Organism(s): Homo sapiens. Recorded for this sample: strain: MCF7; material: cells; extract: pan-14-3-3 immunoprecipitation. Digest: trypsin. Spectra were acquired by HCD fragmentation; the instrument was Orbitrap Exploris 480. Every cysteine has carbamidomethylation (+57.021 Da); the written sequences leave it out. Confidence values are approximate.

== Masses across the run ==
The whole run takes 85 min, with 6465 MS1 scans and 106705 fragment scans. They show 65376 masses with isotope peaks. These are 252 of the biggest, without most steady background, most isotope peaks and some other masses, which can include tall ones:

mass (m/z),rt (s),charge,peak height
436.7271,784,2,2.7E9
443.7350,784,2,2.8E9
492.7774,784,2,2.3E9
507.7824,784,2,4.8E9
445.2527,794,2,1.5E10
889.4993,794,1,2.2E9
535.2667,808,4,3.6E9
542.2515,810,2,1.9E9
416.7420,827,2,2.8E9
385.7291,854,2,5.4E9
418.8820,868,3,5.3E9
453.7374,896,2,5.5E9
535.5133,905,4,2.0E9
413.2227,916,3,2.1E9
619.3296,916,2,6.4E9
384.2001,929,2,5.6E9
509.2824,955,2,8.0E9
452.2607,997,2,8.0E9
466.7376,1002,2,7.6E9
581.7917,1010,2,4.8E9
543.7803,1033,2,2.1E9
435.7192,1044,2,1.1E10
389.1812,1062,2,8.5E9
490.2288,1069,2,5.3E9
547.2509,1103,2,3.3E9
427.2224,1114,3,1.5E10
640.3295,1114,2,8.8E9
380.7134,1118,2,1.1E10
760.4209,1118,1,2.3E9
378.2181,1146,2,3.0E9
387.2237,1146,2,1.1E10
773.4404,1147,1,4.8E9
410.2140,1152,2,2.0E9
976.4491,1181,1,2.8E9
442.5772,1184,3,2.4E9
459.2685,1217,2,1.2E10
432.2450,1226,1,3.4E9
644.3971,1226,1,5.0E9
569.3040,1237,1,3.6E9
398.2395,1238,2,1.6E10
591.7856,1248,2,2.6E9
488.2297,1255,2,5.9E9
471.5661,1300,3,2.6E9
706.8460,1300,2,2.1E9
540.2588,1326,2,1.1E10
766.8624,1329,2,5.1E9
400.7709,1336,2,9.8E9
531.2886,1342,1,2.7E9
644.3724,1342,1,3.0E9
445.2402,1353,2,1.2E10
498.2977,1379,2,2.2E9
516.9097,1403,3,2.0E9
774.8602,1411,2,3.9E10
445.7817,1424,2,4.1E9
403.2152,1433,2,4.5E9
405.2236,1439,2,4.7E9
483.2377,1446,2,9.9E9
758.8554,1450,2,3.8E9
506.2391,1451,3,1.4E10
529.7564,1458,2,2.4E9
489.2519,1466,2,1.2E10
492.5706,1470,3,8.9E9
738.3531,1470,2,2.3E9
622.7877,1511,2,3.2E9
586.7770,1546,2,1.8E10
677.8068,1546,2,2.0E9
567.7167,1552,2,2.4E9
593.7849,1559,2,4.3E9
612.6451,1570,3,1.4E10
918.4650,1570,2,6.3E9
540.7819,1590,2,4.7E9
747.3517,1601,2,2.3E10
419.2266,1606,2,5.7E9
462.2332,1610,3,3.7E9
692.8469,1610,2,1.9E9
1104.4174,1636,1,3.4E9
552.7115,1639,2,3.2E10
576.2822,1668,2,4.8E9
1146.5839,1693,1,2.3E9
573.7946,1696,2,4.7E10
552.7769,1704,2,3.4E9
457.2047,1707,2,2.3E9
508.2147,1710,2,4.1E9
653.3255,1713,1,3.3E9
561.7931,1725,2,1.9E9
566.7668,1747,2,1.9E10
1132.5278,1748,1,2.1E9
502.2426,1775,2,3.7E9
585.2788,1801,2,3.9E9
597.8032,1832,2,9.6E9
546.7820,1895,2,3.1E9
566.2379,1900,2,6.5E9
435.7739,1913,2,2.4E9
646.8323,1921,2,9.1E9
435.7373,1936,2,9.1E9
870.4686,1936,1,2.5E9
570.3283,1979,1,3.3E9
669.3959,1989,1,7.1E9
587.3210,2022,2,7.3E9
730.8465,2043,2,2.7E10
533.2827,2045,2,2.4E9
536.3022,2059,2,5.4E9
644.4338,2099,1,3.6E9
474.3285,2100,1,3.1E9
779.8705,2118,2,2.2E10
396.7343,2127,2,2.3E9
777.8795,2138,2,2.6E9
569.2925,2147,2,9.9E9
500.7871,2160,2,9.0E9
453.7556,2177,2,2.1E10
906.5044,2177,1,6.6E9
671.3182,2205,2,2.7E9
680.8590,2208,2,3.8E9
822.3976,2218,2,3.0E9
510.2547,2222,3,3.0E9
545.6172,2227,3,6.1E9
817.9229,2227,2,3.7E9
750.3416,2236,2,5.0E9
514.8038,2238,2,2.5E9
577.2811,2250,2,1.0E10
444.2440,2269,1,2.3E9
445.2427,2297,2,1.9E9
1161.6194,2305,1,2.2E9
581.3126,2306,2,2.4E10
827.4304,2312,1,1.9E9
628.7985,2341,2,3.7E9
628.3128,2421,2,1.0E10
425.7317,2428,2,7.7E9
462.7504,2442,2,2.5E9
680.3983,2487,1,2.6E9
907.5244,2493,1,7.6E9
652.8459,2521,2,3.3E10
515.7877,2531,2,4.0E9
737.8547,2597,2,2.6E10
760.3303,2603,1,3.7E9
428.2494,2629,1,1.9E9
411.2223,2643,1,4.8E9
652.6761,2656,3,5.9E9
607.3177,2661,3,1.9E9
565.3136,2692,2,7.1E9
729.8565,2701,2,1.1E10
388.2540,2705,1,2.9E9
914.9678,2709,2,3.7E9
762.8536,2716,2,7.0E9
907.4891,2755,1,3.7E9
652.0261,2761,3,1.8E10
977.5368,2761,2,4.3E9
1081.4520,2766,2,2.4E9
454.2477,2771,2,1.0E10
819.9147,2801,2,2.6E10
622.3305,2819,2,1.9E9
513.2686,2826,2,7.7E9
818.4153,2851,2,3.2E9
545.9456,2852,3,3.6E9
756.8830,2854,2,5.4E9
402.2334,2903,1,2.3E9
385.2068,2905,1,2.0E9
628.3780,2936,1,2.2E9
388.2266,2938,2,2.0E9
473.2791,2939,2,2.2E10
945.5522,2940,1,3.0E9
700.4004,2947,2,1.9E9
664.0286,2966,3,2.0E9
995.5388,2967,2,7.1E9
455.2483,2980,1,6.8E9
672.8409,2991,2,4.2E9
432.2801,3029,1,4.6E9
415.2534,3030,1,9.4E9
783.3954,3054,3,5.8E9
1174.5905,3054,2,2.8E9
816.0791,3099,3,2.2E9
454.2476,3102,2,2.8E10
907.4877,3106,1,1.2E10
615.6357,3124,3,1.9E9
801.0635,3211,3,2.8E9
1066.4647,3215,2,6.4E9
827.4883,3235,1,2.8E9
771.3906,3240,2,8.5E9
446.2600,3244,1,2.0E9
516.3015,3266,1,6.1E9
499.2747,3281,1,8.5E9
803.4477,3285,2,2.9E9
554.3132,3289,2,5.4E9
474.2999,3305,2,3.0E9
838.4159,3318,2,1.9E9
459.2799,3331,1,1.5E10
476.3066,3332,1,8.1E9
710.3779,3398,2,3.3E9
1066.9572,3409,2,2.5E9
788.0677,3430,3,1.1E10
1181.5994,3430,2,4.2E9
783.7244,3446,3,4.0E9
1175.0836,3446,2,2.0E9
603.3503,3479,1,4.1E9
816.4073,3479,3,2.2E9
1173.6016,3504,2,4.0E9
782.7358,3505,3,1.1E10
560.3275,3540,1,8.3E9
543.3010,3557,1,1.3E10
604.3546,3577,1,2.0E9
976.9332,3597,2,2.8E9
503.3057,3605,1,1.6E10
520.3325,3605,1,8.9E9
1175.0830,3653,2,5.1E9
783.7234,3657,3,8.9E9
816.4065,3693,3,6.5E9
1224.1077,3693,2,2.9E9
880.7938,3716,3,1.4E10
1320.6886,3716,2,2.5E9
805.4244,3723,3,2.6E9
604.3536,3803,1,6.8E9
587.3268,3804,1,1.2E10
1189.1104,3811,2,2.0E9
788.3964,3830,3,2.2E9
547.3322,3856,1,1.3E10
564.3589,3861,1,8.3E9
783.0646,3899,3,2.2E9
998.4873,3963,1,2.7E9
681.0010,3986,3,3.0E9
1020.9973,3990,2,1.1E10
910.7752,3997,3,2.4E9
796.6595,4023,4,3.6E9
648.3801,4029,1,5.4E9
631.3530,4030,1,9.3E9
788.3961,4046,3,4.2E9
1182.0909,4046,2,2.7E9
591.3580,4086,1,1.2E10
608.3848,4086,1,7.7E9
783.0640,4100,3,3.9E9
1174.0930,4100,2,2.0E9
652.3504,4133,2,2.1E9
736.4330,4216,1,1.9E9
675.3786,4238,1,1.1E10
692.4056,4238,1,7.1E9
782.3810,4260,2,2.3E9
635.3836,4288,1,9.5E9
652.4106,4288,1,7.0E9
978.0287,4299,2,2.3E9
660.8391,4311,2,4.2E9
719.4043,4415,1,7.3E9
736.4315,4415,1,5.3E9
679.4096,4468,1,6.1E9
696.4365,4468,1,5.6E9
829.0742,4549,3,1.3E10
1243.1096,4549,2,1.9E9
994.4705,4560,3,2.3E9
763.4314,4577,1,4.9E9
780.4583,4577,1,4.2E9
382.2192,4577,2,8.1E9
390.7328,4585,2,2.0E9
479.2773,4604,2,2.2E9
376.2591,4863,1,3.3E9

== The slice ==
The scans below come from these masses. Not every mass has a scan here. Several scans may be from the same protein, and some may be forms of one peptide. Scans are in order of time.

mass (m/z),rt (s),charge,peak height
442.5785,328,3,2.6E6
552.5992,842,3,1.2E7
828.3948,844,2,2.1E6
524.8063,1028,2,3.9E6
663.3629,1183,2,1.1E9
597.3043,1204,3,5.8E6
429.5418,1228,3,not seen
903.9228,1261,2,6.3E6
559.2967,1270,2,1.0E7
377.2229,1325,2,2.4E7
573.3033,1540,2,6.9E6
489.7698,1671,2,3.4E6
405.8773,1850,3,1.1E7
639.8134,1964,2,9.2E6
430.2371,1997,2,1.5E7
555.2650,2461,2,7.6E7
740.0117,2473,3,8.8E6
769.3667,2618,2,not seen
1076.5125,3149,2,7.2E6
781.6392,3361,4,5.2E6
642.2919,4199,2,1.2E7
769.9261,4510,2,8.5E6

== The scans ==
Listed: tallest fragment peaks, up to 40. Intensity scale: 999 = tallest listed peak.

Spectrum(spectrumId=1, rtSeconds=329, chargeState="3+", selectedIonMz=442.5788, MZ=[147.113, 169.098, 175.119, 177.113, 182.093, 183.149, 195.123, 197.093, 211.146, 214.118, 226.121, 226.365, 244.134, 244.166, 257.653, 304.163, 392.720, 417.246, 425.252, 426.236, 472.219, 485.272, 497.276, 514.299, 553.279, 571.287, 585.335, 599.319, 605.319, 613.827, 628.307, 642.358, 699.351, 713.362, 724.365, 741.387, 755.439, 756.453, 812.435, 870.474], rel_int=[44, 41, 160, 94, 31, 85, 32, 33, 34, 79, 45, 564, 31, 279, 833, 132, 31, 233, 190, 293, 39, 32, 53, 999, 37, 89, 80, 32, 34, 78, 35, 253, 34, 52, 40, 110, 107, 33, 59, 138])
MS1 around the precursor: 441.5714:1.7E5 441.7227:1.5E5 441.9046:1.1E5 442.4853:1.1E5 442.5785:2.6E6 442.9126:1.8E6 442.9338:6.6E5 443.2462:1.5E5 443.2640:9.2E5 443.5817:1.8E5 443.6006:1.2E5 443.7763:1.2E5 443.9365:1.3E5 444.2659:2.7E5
Proposed peptide: LSARGAQGAPLER, 45%; or LSARGAQGALPER, 25%
These differ by one swap of neighbours.
Peaks accounted for, assuming the first: {"169.10": "AP internal", "175.12": "y1", "183.15": "PL-28 internal", "211.15": "PL internal", "244.17": "a3", "257.65": "y4^2+", "304.16": "y2", "417.25": "y3", "497.28": "y4-17", "514.30": "y4", "585.34": "y5", "642.36": "y6", "724.37": "b8-17", "812.44": "b9"}

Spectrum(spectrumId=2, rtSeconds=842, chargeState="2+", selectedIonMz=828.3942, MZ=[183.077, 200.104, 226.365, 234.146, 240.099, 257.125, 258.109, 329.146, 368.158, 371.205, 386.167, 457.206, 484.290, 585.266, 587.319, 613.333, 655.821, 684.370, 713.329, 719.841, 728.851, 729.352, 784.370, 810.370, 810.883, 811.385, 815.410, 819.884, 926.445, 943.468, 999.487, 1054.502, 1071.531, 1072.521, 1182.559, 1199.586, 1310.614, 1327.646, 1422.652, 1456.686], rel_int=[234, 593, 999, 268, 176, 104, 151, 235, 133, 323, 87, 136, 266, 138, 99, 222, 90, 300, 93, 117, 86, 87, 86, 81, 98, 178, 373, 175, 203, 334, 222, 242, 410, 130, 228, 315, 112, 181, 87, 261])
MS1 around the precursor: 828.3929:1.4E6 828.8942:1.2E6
Proposed peptide: AQEQQQQMAELHSK, 99%
Peaks accounted for: {"183.08": "b2-17", "200.10": "b2", "234.15": "y2", "240.10": "QE-18 internal", "257.13": "QQ internal", "258.11": "QE internal", "329.15": "b3", "368.16": "QEQ-18 internal", "371.21": "y3", "386.17": "QEQ internal", "457.21": "b4", "484.29": "y4", "585.27": "b5", "613.33": "y5", "655.82": "y11-17^2+", "684.37": "y6", "713.33": "b6", "719.84": "y12-18^2+", "728.85": "y12^2+", "729.35": "y12^2+ iso1", "784.37": "y13-17^2+", "815.41": "y7", "819.88": "parent-17^2+", "926.45": "y8-17", "943.47": "y8", "1054.50": "y9-17", "1071.53": "y9", "1182.56": "y10-17", "1199.59": "y10", "1310.61": "y11-17", "1327.65": "y11", "1422.65": "b12", "1456.69": "y12"}

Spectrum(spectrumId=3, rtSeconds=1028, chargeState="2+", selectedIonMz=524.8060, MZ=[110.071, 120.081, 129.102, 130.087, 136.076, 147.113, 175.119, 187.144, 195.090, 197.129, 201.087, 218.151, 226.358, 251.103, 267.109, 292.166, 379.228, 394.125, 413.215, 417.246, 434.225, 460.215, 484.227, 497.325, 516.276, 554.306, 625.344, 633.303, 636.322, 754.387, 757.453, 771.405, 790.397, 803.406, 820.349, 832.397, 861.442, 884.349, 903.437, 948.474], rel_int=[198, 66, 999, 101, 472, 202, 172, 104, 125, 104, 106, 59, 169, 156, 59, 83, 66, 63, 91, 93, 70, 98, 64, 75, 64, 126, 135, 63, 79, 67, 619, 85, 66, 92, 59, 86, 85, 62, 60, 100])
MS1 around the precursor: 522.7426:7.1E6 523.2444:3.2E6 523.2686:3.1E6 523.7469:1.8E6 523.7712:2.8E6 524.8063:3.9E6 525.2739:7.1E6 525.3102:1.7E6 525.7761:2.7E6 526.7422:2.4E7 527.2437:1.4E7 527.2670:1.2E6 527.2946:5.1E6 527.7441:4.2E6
Proposed peptide: YKPLITGEK, 90%
Peaks accounted for: {"129.10": "y1-18", "130.09": "y1-17", "136.08": "imm(Y)", "147.11": "y1", "292.17": "b2", "379.23": "y7^2+", "434.23": "y4", "757.45": "y7"}

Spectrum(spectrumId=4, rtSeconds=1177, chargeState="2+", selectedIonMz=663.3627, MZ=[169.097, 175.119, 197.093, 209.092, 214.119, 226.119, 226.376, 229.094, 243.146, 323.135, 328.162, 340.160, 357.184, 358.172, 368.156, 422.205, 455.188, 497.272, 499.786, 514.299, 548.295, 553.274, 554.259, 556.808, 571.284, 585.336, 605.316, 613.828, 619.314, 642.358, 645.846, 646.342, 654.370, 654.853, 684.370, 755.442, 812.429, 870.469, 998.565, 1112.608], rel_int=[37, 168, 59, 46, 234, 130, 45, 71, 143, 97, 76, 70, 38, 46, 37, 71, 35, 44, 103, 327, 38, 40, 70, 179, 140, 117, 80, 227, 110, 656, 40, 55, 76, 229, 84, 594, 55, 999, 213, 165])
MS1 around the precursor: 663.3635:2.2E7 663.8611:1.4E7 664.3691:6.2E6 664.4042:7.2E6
Proposed peptide: LSARGAQGALPER, 80%
Peaks accounted for: {"175.12": "y1", "328.16": "AQGA internal", "497.27": "y4-17", "514.30": "y4", "585.34": "y5", "642.36": "y6", "654.85": "parent-17^2+"}

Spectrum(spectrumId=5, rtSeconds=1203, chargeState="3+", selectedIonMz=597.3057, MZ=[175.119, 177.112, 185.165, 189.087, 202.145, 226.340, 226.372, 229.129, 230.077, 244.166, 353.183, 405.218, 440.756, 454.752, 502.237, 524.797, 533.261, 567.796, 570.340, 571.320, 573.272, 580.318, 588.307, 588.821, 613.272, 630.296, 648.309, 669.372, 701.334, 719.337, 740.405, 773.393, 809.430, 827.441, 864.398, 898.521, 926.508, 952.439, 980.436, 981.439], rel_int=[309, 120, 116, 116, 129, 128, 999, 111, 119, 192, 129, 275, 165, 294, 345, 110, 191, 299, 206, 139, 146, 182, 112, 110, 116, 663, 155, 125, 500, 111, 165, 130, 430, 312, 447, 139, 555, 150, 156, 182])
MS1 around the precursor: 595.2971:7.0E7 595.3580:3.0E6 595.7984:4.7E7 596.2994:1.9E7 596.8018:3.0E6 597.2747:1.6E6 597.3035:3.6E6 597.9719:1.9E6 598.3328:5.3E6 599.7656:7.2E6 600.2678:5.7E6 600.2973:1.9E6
Proposed peptide: none found

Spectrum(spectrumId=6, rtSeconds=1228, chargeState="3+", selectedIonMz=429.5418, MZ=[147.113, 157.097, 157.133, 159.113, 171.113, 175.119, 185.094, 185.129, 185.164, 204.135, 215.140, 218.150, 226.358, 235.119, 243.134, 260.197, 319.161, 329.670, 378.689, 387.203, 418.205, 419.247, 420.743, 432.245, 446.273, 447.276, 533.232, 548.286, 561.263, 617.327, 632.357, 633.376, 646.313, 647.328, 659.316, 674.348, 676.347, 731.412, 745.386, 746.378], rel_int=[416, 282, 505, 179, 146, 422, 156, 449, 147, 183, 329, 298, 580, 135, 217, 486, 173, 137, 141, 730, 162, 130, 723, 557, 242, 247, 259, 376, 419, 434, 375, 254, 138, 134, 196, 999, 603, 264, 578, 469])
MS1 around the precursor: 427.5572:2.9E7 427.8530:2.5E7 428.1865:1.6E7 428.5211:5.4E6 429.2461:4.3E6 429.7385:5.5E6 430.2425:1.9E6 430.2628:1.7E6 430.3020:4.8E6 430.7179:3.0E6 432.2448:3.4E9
Proposed peptide: PHYGSVLDNER, 90%
Peaks accounted for: {"175.12": "y1", "235.12": "b2", "418.21": "y3", "533.23": "y4", "646.31": "y5", "745.39": "y6"}

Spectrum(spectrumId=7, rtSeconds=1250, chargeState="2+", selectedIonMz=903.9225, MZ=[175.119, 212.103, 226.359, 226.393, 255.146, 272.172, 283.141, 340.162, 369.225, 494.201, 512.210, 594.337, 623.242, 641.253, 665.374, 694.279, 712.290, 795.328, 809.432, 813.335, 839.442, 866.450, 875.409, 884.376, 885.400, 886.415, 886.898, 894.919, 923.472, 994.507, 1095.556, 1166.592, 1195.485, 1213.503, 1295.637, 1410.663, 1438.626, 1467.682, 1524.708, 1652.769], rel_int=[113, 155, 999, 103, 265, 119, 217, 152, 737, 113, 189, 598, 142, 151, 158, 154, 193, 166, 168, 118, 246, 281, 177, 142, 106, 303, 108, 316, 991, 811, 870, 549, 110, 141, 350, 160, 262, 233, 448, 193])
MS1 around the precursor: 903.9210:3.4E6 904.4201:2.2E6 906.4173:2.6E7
Proposed peptide: GPGAGGDEATAGGGSAPQPPR, 99%
Peaks accounted for: {"175.12": "y1", "212.10": "b3", "255.15": "y2-17", "272.17": "y2", "283.14": "b4", "340.16": "b5", "369.23": "y3", "494.20": "b7-18", "512.21": "b7", "594.34": "y5", "623.24": "b8-18", "641.25": "b8", "665.37": "y6", "694.28": "b9-18", "712.29": "b9", "795.33": "b10-18", "809.43": "y8", "813.34": "b10", "866.45": "y9", "875.41": "y20^2+", "884.38": "b11", "894.92": "parent-18^2+", "923.47": "y10", "994.51": "y11", "1095.56": "y12", "1166.59": "y13", "1213.50": "b16", "1295.64": "y14", "1410.66": "y15", "1438.63": "b18", "1467.68": "y16", "1524.71": "y17", "1652.77": "y19"}

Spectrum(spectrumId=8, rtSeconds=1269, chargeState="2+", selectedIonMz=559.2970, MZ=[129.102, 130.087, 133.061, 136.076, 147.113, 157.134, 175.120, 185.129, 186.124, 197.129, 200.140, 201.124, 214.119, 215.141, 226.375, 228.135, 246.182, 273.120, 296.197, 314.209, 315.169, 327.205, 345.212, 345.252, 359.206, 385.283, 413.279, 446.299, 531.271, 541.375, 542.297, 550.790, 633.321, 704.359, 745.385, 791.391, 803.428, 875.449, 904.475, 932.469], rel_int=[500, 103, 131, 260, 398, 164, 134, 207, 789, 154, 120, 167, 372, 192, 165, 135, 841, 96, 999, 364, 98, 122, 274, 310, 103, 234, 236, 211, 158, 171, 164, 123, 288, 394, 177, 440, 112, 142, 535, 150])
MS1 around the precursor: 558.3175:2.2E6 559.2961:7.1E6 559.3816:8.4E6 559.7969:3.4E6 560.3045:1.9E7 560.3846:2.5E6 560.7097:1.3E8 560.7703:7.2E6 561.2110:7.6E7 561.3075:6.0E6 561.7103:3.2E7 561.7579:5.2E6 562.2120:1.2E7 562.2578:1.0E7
Proposed peptide: NVLSAGGSGEVK, 99%
Peaks accounted for: {"129.10": "y1-18", "130.09": "y1-17", "147.11": "y1", "186.12": "a2", "201.12": "LS internal", "214.12": "b2", "246.18": "y2", "273.12": "SAGG internal", "327.21": "b3", "542.30": "b6", "633.32": "y7", "704.36": "y8", "791.39": "y9", "904.48": "y10"}

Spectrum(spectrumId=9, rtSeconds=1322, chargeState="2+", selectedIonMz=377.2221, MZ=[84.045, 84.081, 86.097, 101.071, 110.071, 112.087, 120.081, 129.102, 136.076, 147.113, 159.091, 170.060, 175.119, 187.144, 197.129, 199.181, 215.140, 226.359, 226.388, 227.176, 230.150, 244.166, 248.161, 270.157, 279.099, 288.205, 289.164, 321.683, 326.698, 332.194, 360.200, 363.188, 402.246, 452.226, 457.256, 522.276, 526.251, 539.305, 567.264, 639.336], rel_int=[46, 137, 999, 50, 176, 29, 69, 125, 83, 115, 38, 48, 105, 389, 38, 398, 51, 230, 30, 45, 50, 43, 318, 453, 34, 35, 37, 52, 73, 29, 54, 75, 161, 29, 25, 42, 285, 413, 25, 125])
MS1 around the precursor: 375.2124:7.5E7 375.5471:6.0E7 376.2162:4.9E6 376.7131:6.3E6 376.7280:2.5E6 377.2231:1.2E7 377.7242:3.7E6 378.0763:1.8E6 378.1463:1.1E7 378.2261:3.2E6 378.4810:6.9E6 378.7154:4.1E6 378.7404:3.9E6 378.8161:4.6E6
Proposed peptide: TIHIGGR, 98%
Peaks accounted for: {"86.10": "imm(L/I)", "110.07": "imm(H)", "112.09": "imm(R-17)", "175.12": "y1", "187.14": "a2", "197.13": "b2-18", "215.14": "b2", "270.16": "y5^2+", "289.16": "y3", "326.70": "y6^2+", "402.25": "y4", "522.28": "y5-17", "539.31": "y5"}

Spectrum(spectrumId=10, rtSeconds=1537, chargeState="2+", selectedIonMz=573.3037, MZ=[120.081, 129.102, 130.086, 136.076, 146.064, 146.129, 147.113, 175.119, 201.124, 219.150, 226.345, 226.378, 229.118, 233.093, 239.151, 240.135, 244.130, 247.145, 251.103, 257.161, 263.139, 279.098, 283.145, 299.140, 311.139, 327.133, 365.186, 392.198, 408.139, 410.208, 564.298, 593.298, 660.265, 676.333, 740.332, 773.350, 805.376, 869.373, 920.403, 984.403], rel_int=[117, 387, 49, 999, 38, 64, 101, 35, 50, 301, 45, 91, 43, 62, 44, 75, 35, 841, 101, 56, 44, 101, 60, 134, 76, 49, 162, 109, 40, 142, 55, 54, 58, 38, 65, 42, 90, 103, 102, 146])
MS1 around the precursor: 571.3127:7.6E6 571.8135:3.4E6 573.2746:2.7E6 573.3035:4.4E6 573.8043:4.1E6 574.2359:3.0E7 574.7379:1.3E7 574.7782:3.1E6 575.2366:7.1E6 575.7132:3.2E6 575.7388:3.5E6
Proposed peptide: unidentified
A peptide near this m/z would explain some peaks: YDEM(ox)VESMK (2+), giving y1 147.11, b2 279.10, y3 365.19, b3 408.14, y5 593.30, y6 740.33, y7 869.37, y8 984.40

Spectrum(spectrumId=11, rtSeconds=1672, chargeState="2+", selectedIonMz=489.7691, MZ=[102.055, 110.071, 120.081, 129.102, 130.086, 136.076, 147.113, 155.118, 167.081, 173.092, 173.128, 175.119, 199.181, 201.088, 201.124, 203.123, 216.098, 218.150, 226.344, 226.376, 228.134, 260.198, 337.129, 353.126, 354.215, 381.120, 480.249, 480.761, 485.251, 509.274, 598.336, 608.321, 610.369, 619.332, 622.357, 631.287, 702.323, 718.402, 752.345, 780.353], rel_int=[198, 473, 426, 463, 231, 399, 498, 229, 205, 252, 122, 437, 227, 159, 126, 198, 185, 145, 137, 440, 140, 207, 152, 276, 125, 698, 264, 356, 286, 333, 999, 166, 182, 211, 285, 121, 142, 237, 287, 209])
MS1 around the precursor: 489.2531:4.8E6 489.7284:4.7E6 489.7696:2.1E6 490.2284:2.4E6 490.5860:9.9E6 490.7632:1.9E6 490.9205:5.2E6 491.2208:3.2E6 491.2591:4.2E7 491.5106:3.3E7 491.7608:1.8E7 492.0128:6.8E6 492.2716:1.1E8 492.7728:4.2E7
Proposed peptide: QDILYQAK, 95%
Peaks accounted for: {"129.10": "y1-18", "130.09": "y1-17", "136.08": "imm(Y)", "147.11": "y1", "201.12": "y2-17", "216.10": "a2", "218.15": "y2", "480.76": "parent-18^2+", "509.27": "y4", "622.36": "y5", "718.40": "y6-17"}

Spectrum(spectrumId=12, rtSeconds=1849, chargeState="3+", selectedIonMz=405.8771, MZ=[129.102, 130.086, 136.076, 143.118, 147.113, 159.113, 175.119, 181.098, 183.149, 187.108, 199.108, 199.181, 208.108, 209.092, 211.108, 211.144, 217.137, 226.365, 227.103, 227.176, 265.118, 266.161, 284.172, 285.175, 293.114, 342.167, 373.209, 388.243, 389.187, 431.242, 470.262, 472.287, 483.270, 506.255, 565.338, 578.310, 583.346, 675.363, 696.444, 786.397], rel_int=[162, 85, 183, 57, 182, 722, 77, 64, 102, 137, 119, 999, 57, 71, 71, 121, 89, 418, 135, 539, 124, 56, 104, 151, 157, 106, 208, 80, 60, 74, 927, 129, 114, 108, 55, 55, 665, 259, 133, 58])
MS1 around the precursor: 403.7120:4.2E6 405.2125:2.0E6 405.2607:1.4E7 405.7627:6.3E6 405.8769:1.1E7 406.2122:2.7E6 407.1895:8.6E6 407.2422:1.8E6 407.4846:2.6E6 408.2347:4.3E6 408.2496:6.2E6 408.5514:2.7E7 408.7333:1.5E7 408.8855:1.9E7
Proposed peptide: SVQPEPFFHK, 99%
Peaks accounted for: {"129.10": "y1-18", "130.09": "y1-17", "147.11": "y1", "159.11": "a2", "187.11": "b2", "266.16": "y2-18", "284.17": "y2", "431.24": "y3", "506.26": "y8-18^2+", "578.31": "y4", "675.36": "y5", "786.40": "y6-18"}

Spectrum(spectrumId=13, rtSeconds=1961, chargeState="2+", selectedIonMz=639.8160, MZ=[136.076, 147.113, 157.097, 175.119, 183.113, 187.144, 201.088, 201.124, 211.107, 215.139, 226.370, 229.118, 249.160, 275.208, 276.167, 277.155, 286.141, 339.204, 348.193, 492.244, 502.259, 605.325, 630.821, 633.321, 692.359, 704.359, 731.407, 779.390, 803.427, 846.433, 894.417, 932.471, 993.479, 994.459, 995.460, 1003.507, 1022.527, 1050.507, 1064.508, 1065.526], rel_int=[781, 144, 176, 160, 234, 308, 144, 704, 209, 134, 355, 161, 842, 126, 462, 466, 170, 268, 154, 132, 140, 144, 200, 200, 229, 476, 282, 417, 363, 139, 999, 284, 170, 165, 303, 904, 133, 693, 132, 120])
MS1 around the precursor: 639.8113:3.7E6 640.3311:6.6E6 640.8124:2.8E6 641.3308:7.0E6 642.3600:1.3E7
Proposed peptide: EVGVDSSLTDTR, 99%
Peaks accounted for: {"175.12": "y1", "201.12": "a2", "211.11": "b2-18", "229.12": "b2", "276.17": "y2", "286.14": "b3", "492.24": "y4", "605.33": "y5", "692.36": "y6", "779.39": "y7", "894.42": "y8", "993.48": "y9", "1050.51": "y10"}

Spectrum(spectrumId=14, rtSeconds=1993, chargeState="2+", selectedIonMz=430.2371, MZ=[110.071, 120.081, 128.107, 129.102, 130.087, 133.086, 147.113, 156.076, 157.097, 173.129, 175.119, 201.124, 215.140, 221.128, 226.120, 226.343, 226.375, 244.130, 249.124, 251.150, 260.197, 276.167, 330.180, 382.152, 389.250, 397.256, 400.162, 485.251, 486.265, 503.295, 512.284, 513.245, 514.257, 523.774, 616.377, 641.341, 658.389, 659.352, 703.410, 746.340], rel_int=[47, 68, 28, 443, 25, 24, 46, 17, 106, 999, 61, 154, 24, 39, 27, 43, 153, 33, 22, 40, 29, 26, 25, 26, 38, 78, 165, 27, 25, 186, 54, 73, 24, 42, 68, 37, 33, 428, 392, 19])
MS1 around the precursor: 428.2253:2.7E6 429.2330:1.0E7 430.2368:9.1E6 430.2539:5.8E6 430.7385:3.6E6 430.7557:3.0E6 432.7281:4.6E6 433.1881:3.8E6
Proposed peptide: SIFDHIK, 99%
Peaks accounted for: {"110.07": "imm(H)", "120.08": "imm(F)", "129.10": "y1-18", "130.09": "y1-17", "147.11": "y1", "173.13": "a2", "201.12": "b2", "251.15": "HI internal", "260.20": "y2", "330.18": "y5^2+", "397.26": "y3", "400.16": "FDH internal", "512.28": "y4", "513.25": "IFDH internal", "641.34": "y5-18", "659.35": "y5"}
Likely interfering peptide: GVSLNLTR (2+), giving b2 157.10, y1 175.12, b3 244.13, y2 276.17, y3 389.25, y4 503.30, y5 616.38, y6 703.41

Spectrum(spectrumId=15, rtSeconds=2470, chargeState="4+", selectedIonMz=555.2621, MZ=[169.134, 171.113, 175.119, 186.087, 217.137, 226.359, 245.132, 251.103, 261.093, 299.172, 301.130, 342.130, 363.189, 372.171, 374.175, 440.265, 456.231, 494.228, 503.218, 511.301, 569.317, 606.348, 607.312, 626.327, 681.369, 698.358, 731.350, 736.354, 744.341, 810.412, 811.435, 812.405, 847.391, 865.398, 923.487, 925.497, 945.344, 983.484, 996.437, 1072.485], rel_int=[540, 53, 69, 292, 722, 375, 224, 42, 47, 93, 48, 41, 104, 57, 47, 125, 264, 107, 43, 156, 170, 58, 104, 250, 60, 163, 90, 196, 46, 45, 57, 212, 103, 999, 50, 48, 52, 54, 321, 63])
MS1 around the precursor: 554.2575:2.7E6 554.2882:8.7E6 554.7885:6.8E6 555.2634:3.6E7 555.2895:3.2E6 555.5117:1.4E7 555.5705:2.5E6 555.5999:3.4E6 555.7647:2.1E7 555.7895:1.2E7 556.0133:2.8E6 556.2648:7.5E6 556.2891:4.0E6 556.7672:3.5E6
Proposed peptide: VAYHPYPEDYGDIEIGSHR, 99%
Peaks accounted for: {"171.11": "b2", "175.12": "y1", "342.13": "PED internal", "456.23": "y4", "569.32": "y5", "698.36": "y6", "731.35": "b6", "744.34": "y13^2+", "811.44": "y7", "865.40": "y15-18^2+", "983.48": "y9", "1072.49": "b9"}
Likely interfering peptide: LMEEIMSEK (2+), giving b2 245.13, y3 363.19, b3 374.18, y4 494.23, b4 503.22, y5 607.31, y6 736.35, y8 996.44

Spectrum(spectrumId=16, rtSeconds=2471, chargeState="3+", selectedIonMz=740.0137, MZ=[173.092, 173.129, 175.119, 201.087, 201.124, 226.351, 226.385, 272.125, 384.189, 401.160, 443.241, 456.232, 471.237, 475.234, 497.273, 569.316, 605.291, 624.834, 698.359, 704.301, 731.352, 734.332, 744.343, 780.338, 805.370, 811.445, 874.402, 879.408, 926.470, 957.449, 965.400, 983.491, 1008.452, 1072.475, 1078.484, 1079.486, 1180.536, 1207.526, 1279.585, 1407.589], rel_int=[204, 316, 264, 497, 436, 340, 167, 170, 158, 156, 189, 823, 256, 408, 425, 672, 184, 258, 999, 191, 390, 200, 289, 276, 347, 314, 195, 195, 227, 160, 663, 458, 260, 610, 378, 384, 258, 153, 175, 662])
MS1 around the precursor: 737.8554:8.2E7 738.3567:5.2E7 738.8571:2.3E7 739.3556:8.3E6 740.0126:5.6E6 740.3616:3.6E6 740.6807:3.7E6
Same neutral mass as scan 15, in a different charge state and at about the same time. Shared peaks include that scan's b9, y1, y4, y5, y6, y7, y9 and y13^2+.
Proposed peptide: VAYHPYPEDYGDIEIGSHR, 99%
Peaks accounted for: {"175.12": "y1", "443.24": "a4", "456.23": "y4", "471.24": "b4", "569.32": "y5", "698.36": "y6", "704.30": "b12^2+", "731.35": "b6", "734.33": "parent-17^3+", "744.34": "y13^2+", "811.45": "y7", "874.40": "y15^2+", "926.47": "y8", "957.45": "b8", "983.49": "y9", "1072.48": "b9", "1407.59": "b12"}
Likely interfering peptide: SIVTAEVSSMPACK (2+), giving b2 201.12, y4 475.23, y7 780.34, y8 879.41, y9 1008.45, y10 1079.49, y11 1180.54

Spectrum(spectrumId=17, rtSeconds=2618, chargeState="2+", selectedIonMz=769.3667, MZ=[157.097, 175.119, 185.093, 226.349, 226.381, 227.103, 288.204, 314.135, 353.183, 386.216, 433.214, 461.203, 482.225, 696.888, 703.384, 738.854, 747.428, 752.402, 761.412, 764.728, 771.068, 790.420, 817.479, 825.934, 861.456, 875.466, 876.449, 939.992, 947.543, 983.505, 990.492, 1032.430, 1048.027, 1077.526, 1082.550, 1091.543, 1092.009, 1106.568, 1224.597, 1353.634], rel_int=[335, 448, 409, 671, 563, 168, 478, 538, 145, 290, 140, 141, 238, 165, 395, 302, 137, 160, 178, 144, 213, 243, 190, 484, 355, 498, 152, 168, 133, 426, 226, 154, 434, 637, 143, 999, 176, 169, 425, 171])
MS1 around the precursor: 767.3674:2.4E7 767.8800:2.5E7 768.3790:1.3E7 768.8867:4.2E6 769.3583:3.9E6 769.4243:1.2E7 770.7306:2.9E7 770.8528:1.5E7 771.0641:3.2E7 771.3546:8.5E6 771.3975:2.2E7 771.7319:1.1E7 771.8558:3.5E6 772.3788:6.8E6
Proposed peptide: SPEFSEASPQMSLK, 99%
Peaks accounted for: {"157.10": "a2", "185.09": "b2", "314.14": "b3", "461.20": "b4", "703.38": "y6", "790.42": "y7", "861.46": "y8", "990.49": "y9", "1077.53": "y10", "1224.60": "y11", "1353.63": "y12"}

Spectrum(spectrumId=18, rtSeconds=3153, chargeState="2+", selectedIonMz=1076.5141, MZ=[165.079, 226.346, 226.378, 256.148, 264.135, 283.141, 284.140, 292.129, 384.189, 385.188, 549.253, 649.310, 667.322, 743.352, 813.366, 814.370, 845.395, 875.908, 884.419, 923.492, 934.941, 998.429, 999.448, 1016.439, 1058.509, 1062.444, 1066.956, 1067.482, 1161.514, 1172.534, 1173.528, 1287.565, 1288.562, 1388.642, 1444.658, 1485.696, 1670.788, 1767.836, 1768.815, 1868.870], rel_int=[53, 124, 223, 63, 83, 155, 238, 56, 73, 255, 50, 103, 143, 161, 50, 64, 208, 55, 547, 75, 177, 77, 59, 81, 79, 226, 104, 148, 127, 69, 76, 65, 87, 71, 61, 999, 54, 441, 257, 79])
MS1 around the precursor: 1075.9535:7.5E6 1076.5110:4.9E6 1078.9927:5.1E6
Proposed peptide: PWTPGQPGGLVGCPGSGGSPMR, 90%
Peaks accounted for: {"256.15": "a2", "283.14": "PGQ internal", "284.14": "b2", "384.19": "TPGQ internal", "385.19": "b3", "649.31": "b6-18", "667.32": "b6", "743.35": "y16^2+", "845.40": "y9", "875.91": "y19-17^2+", "884.42": "y19^2+", "934.94": "y20^2+", "1062.44": "y11", "1161.51": "y12", "1388.64": "y15", "1444.66": "b15-17", "1485.70": "y16", "1670.79": "y18", "1767.84": "y19", "1868.87": "y20"}

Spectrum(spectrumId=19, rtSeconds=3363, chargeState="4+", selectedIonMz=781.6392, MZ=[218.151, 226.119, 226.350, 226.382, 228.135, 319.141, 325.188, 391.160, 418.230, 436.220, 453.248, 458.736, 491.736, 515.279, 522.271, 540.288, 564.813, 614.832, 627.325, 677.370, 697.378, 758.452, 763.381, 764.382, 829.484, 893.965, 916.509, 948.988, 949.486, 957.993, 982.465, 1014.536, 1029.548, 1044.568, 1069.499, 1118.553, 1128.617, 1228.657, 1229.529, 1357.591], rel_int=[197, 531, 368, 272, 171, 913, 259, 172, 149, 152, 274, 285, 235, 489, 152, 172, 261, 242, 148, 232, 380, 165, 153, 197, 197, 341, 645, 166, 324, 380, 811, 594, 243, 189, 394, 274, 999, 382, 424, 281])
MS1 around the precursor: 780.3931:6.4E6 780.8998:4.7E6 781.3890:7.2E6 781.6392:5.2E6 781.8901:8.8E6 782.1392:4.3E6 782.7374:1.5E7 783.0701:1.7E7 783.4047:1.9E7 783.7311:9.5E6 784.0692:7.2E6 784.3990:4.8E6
Proposed peptide: VVHSEHLNLVPQVQSVQCSPEESFAFR, 90%
Peaks accounted for: {"325.19": "VPQ internal", "453.25": "PQVQ internal", "458.74": "b8^2+", "491.74": "y8^2+", "515.28": "b9^2+", "540.29": "y4", "564.81": "b10^2+", "627.33": "y5", "677.37": "b12^2+", "982.47": "y8", "1029.55": "b9", "1069.50": "y9", "1128.62": "b10", "1229.53": "y10", "1357.59": "y11"}

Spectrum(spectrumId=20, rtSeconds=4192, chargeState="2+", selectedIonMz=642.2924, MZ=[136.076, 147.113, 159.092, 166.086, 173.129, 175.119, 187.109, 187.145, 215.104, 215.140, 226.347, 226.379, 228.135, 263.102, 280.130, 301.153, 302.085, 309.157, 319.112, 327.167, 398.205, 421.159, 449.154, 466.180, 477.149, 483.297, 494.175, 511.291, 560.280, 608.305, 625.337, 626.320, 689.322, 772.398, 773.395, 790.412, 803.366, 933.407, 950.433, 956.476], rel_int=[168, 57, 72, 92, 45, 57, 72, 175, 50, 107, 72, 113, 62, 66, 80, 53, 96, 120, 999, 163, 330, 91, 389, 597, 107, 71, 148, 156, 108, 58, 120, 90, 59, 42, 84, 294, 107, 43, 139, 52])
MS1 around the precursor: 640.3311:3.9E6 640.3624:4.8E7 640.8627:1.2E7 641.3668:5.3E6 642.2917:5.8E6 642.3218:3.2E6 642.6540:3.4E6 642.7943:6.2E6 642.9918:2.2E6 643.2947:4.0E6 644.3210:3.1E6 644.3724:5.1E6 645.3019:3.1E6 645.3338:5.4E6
Proposed peptide: SM(ox)VFNEGEAQR, 80%
Peaks accounted for: {"175.12": "y1", "560.28": "y5", "689.32": "y6", "803.37": "y7", "933.41": "y8-17", "950.43": "y8"}

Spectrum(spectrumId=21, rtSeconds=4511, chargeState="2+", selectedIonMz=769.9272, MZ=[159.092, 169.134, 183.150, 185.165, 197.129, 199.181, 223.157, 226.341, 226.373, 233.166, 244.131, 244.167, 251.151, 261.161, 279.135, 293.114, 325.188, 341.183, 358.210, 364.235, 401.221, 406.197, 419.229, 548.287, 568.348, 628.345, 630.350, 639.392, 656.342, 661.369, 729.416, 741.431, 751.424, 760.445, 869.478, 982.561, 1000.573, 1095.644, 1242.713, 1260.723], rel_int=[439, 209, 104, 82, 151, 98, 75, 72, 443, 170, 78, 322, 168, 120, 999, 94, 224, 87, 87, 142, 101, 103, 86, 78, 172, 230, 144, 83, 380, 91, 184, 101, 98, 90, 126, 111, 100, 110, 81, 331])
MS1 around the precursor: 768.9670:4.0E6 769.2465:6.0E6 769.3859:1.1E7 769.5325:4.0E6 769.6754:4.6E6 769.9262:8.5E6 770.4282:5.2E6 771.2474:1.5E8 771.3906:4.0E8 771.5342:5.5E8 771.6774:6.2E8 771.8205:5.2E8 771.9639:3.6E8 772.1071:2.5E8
Proposed peptide: FLSAIVSSVDKIPY, 55%
Peaks accounted for: {"233.17": "a2", "261.16": "b2", "279.14": "y2", "401.22": "b4-18", "419.23": "b4", "1242.71": "b12-18", "1260.72": "b12"}

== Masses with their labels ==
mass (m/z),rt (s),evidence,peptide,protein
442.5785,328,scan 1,LSARGAQGAPLER (only a guess),-
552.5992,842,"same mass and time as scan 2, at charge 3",AQEQQQQMAELHSK,RRBP1
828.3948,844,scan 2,AQEQQQQMAELHSK,RRBP1
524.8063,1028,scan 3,YKPLITGEK,NEK1
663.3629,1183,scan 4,LSARGAQGALPER (uncertain),"DIDO1, if the peptide is right"
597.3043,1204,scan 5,unknown,-
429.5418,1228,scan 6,PHYGSVLDNER,IQGAP1
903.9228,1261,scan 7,GPGAGGDEATAGGGSAPQPPR,IRS2
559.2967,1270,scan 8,NVLSAGGSGEVK,NEK1
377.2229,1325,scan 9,TIHIGGR,DIDO1
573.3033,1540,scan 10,unknown,-
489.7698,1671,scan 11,QDILYQAK,IQGAP1
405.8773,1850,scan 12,SVQPEPFFHK,NEK1
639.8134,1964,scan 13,EVGVDSSLTDTR,NEK1
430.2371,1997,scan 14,SIFDHIK,BCLAF1
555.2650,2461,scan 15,VAYHPYPEDYGDIEIGSHR,IRS2
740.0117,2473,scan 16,VAYHPYPEDYGDIEIGSHR,IRS2
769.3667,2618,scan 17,SPEFSEASPQMSLK,NEK1
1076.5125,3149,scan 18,PWTPGQPGGLVGCPGSGGSPMR,IRS2
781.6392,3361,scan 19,VVHSEHLNLVPQVQSVQCSPEESFAFR,NEK1
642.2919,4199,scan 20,SM(ox)VFNEGEAQR (uncertain),"RRBP1, if the peptide is right"
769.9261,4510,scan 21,FLSAIVSSVDKIPY (uncertain),"IQGAP1, if the peptide is right"

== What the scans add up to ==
- Scans 3, 8, 12, 13, 17 and 19: 6 peptides of Serine/threonine-protein kinase Nek1 (NEK1, Q96PY6). These scans cover residues 411-422, 682-693, 843-851, 874-887 and 980-1016 of its 1258 residues.
- Scans 6 and 11: 2 peptides of Ras GTPase-activating-like protein IQGAP1 (IQGAP1, P46940). These scans cover residues 15-25 and 259-266 of its 1657 residues. Scan 21 may belong here too.
- Scans 7, 15, 16 and 18: 3 peptides of Insulin receptor substrate 2 (IRS2, Q9Y4H2). These scans cover residues 52-72, 623-641 and 1219-1240 of its 1338 residues.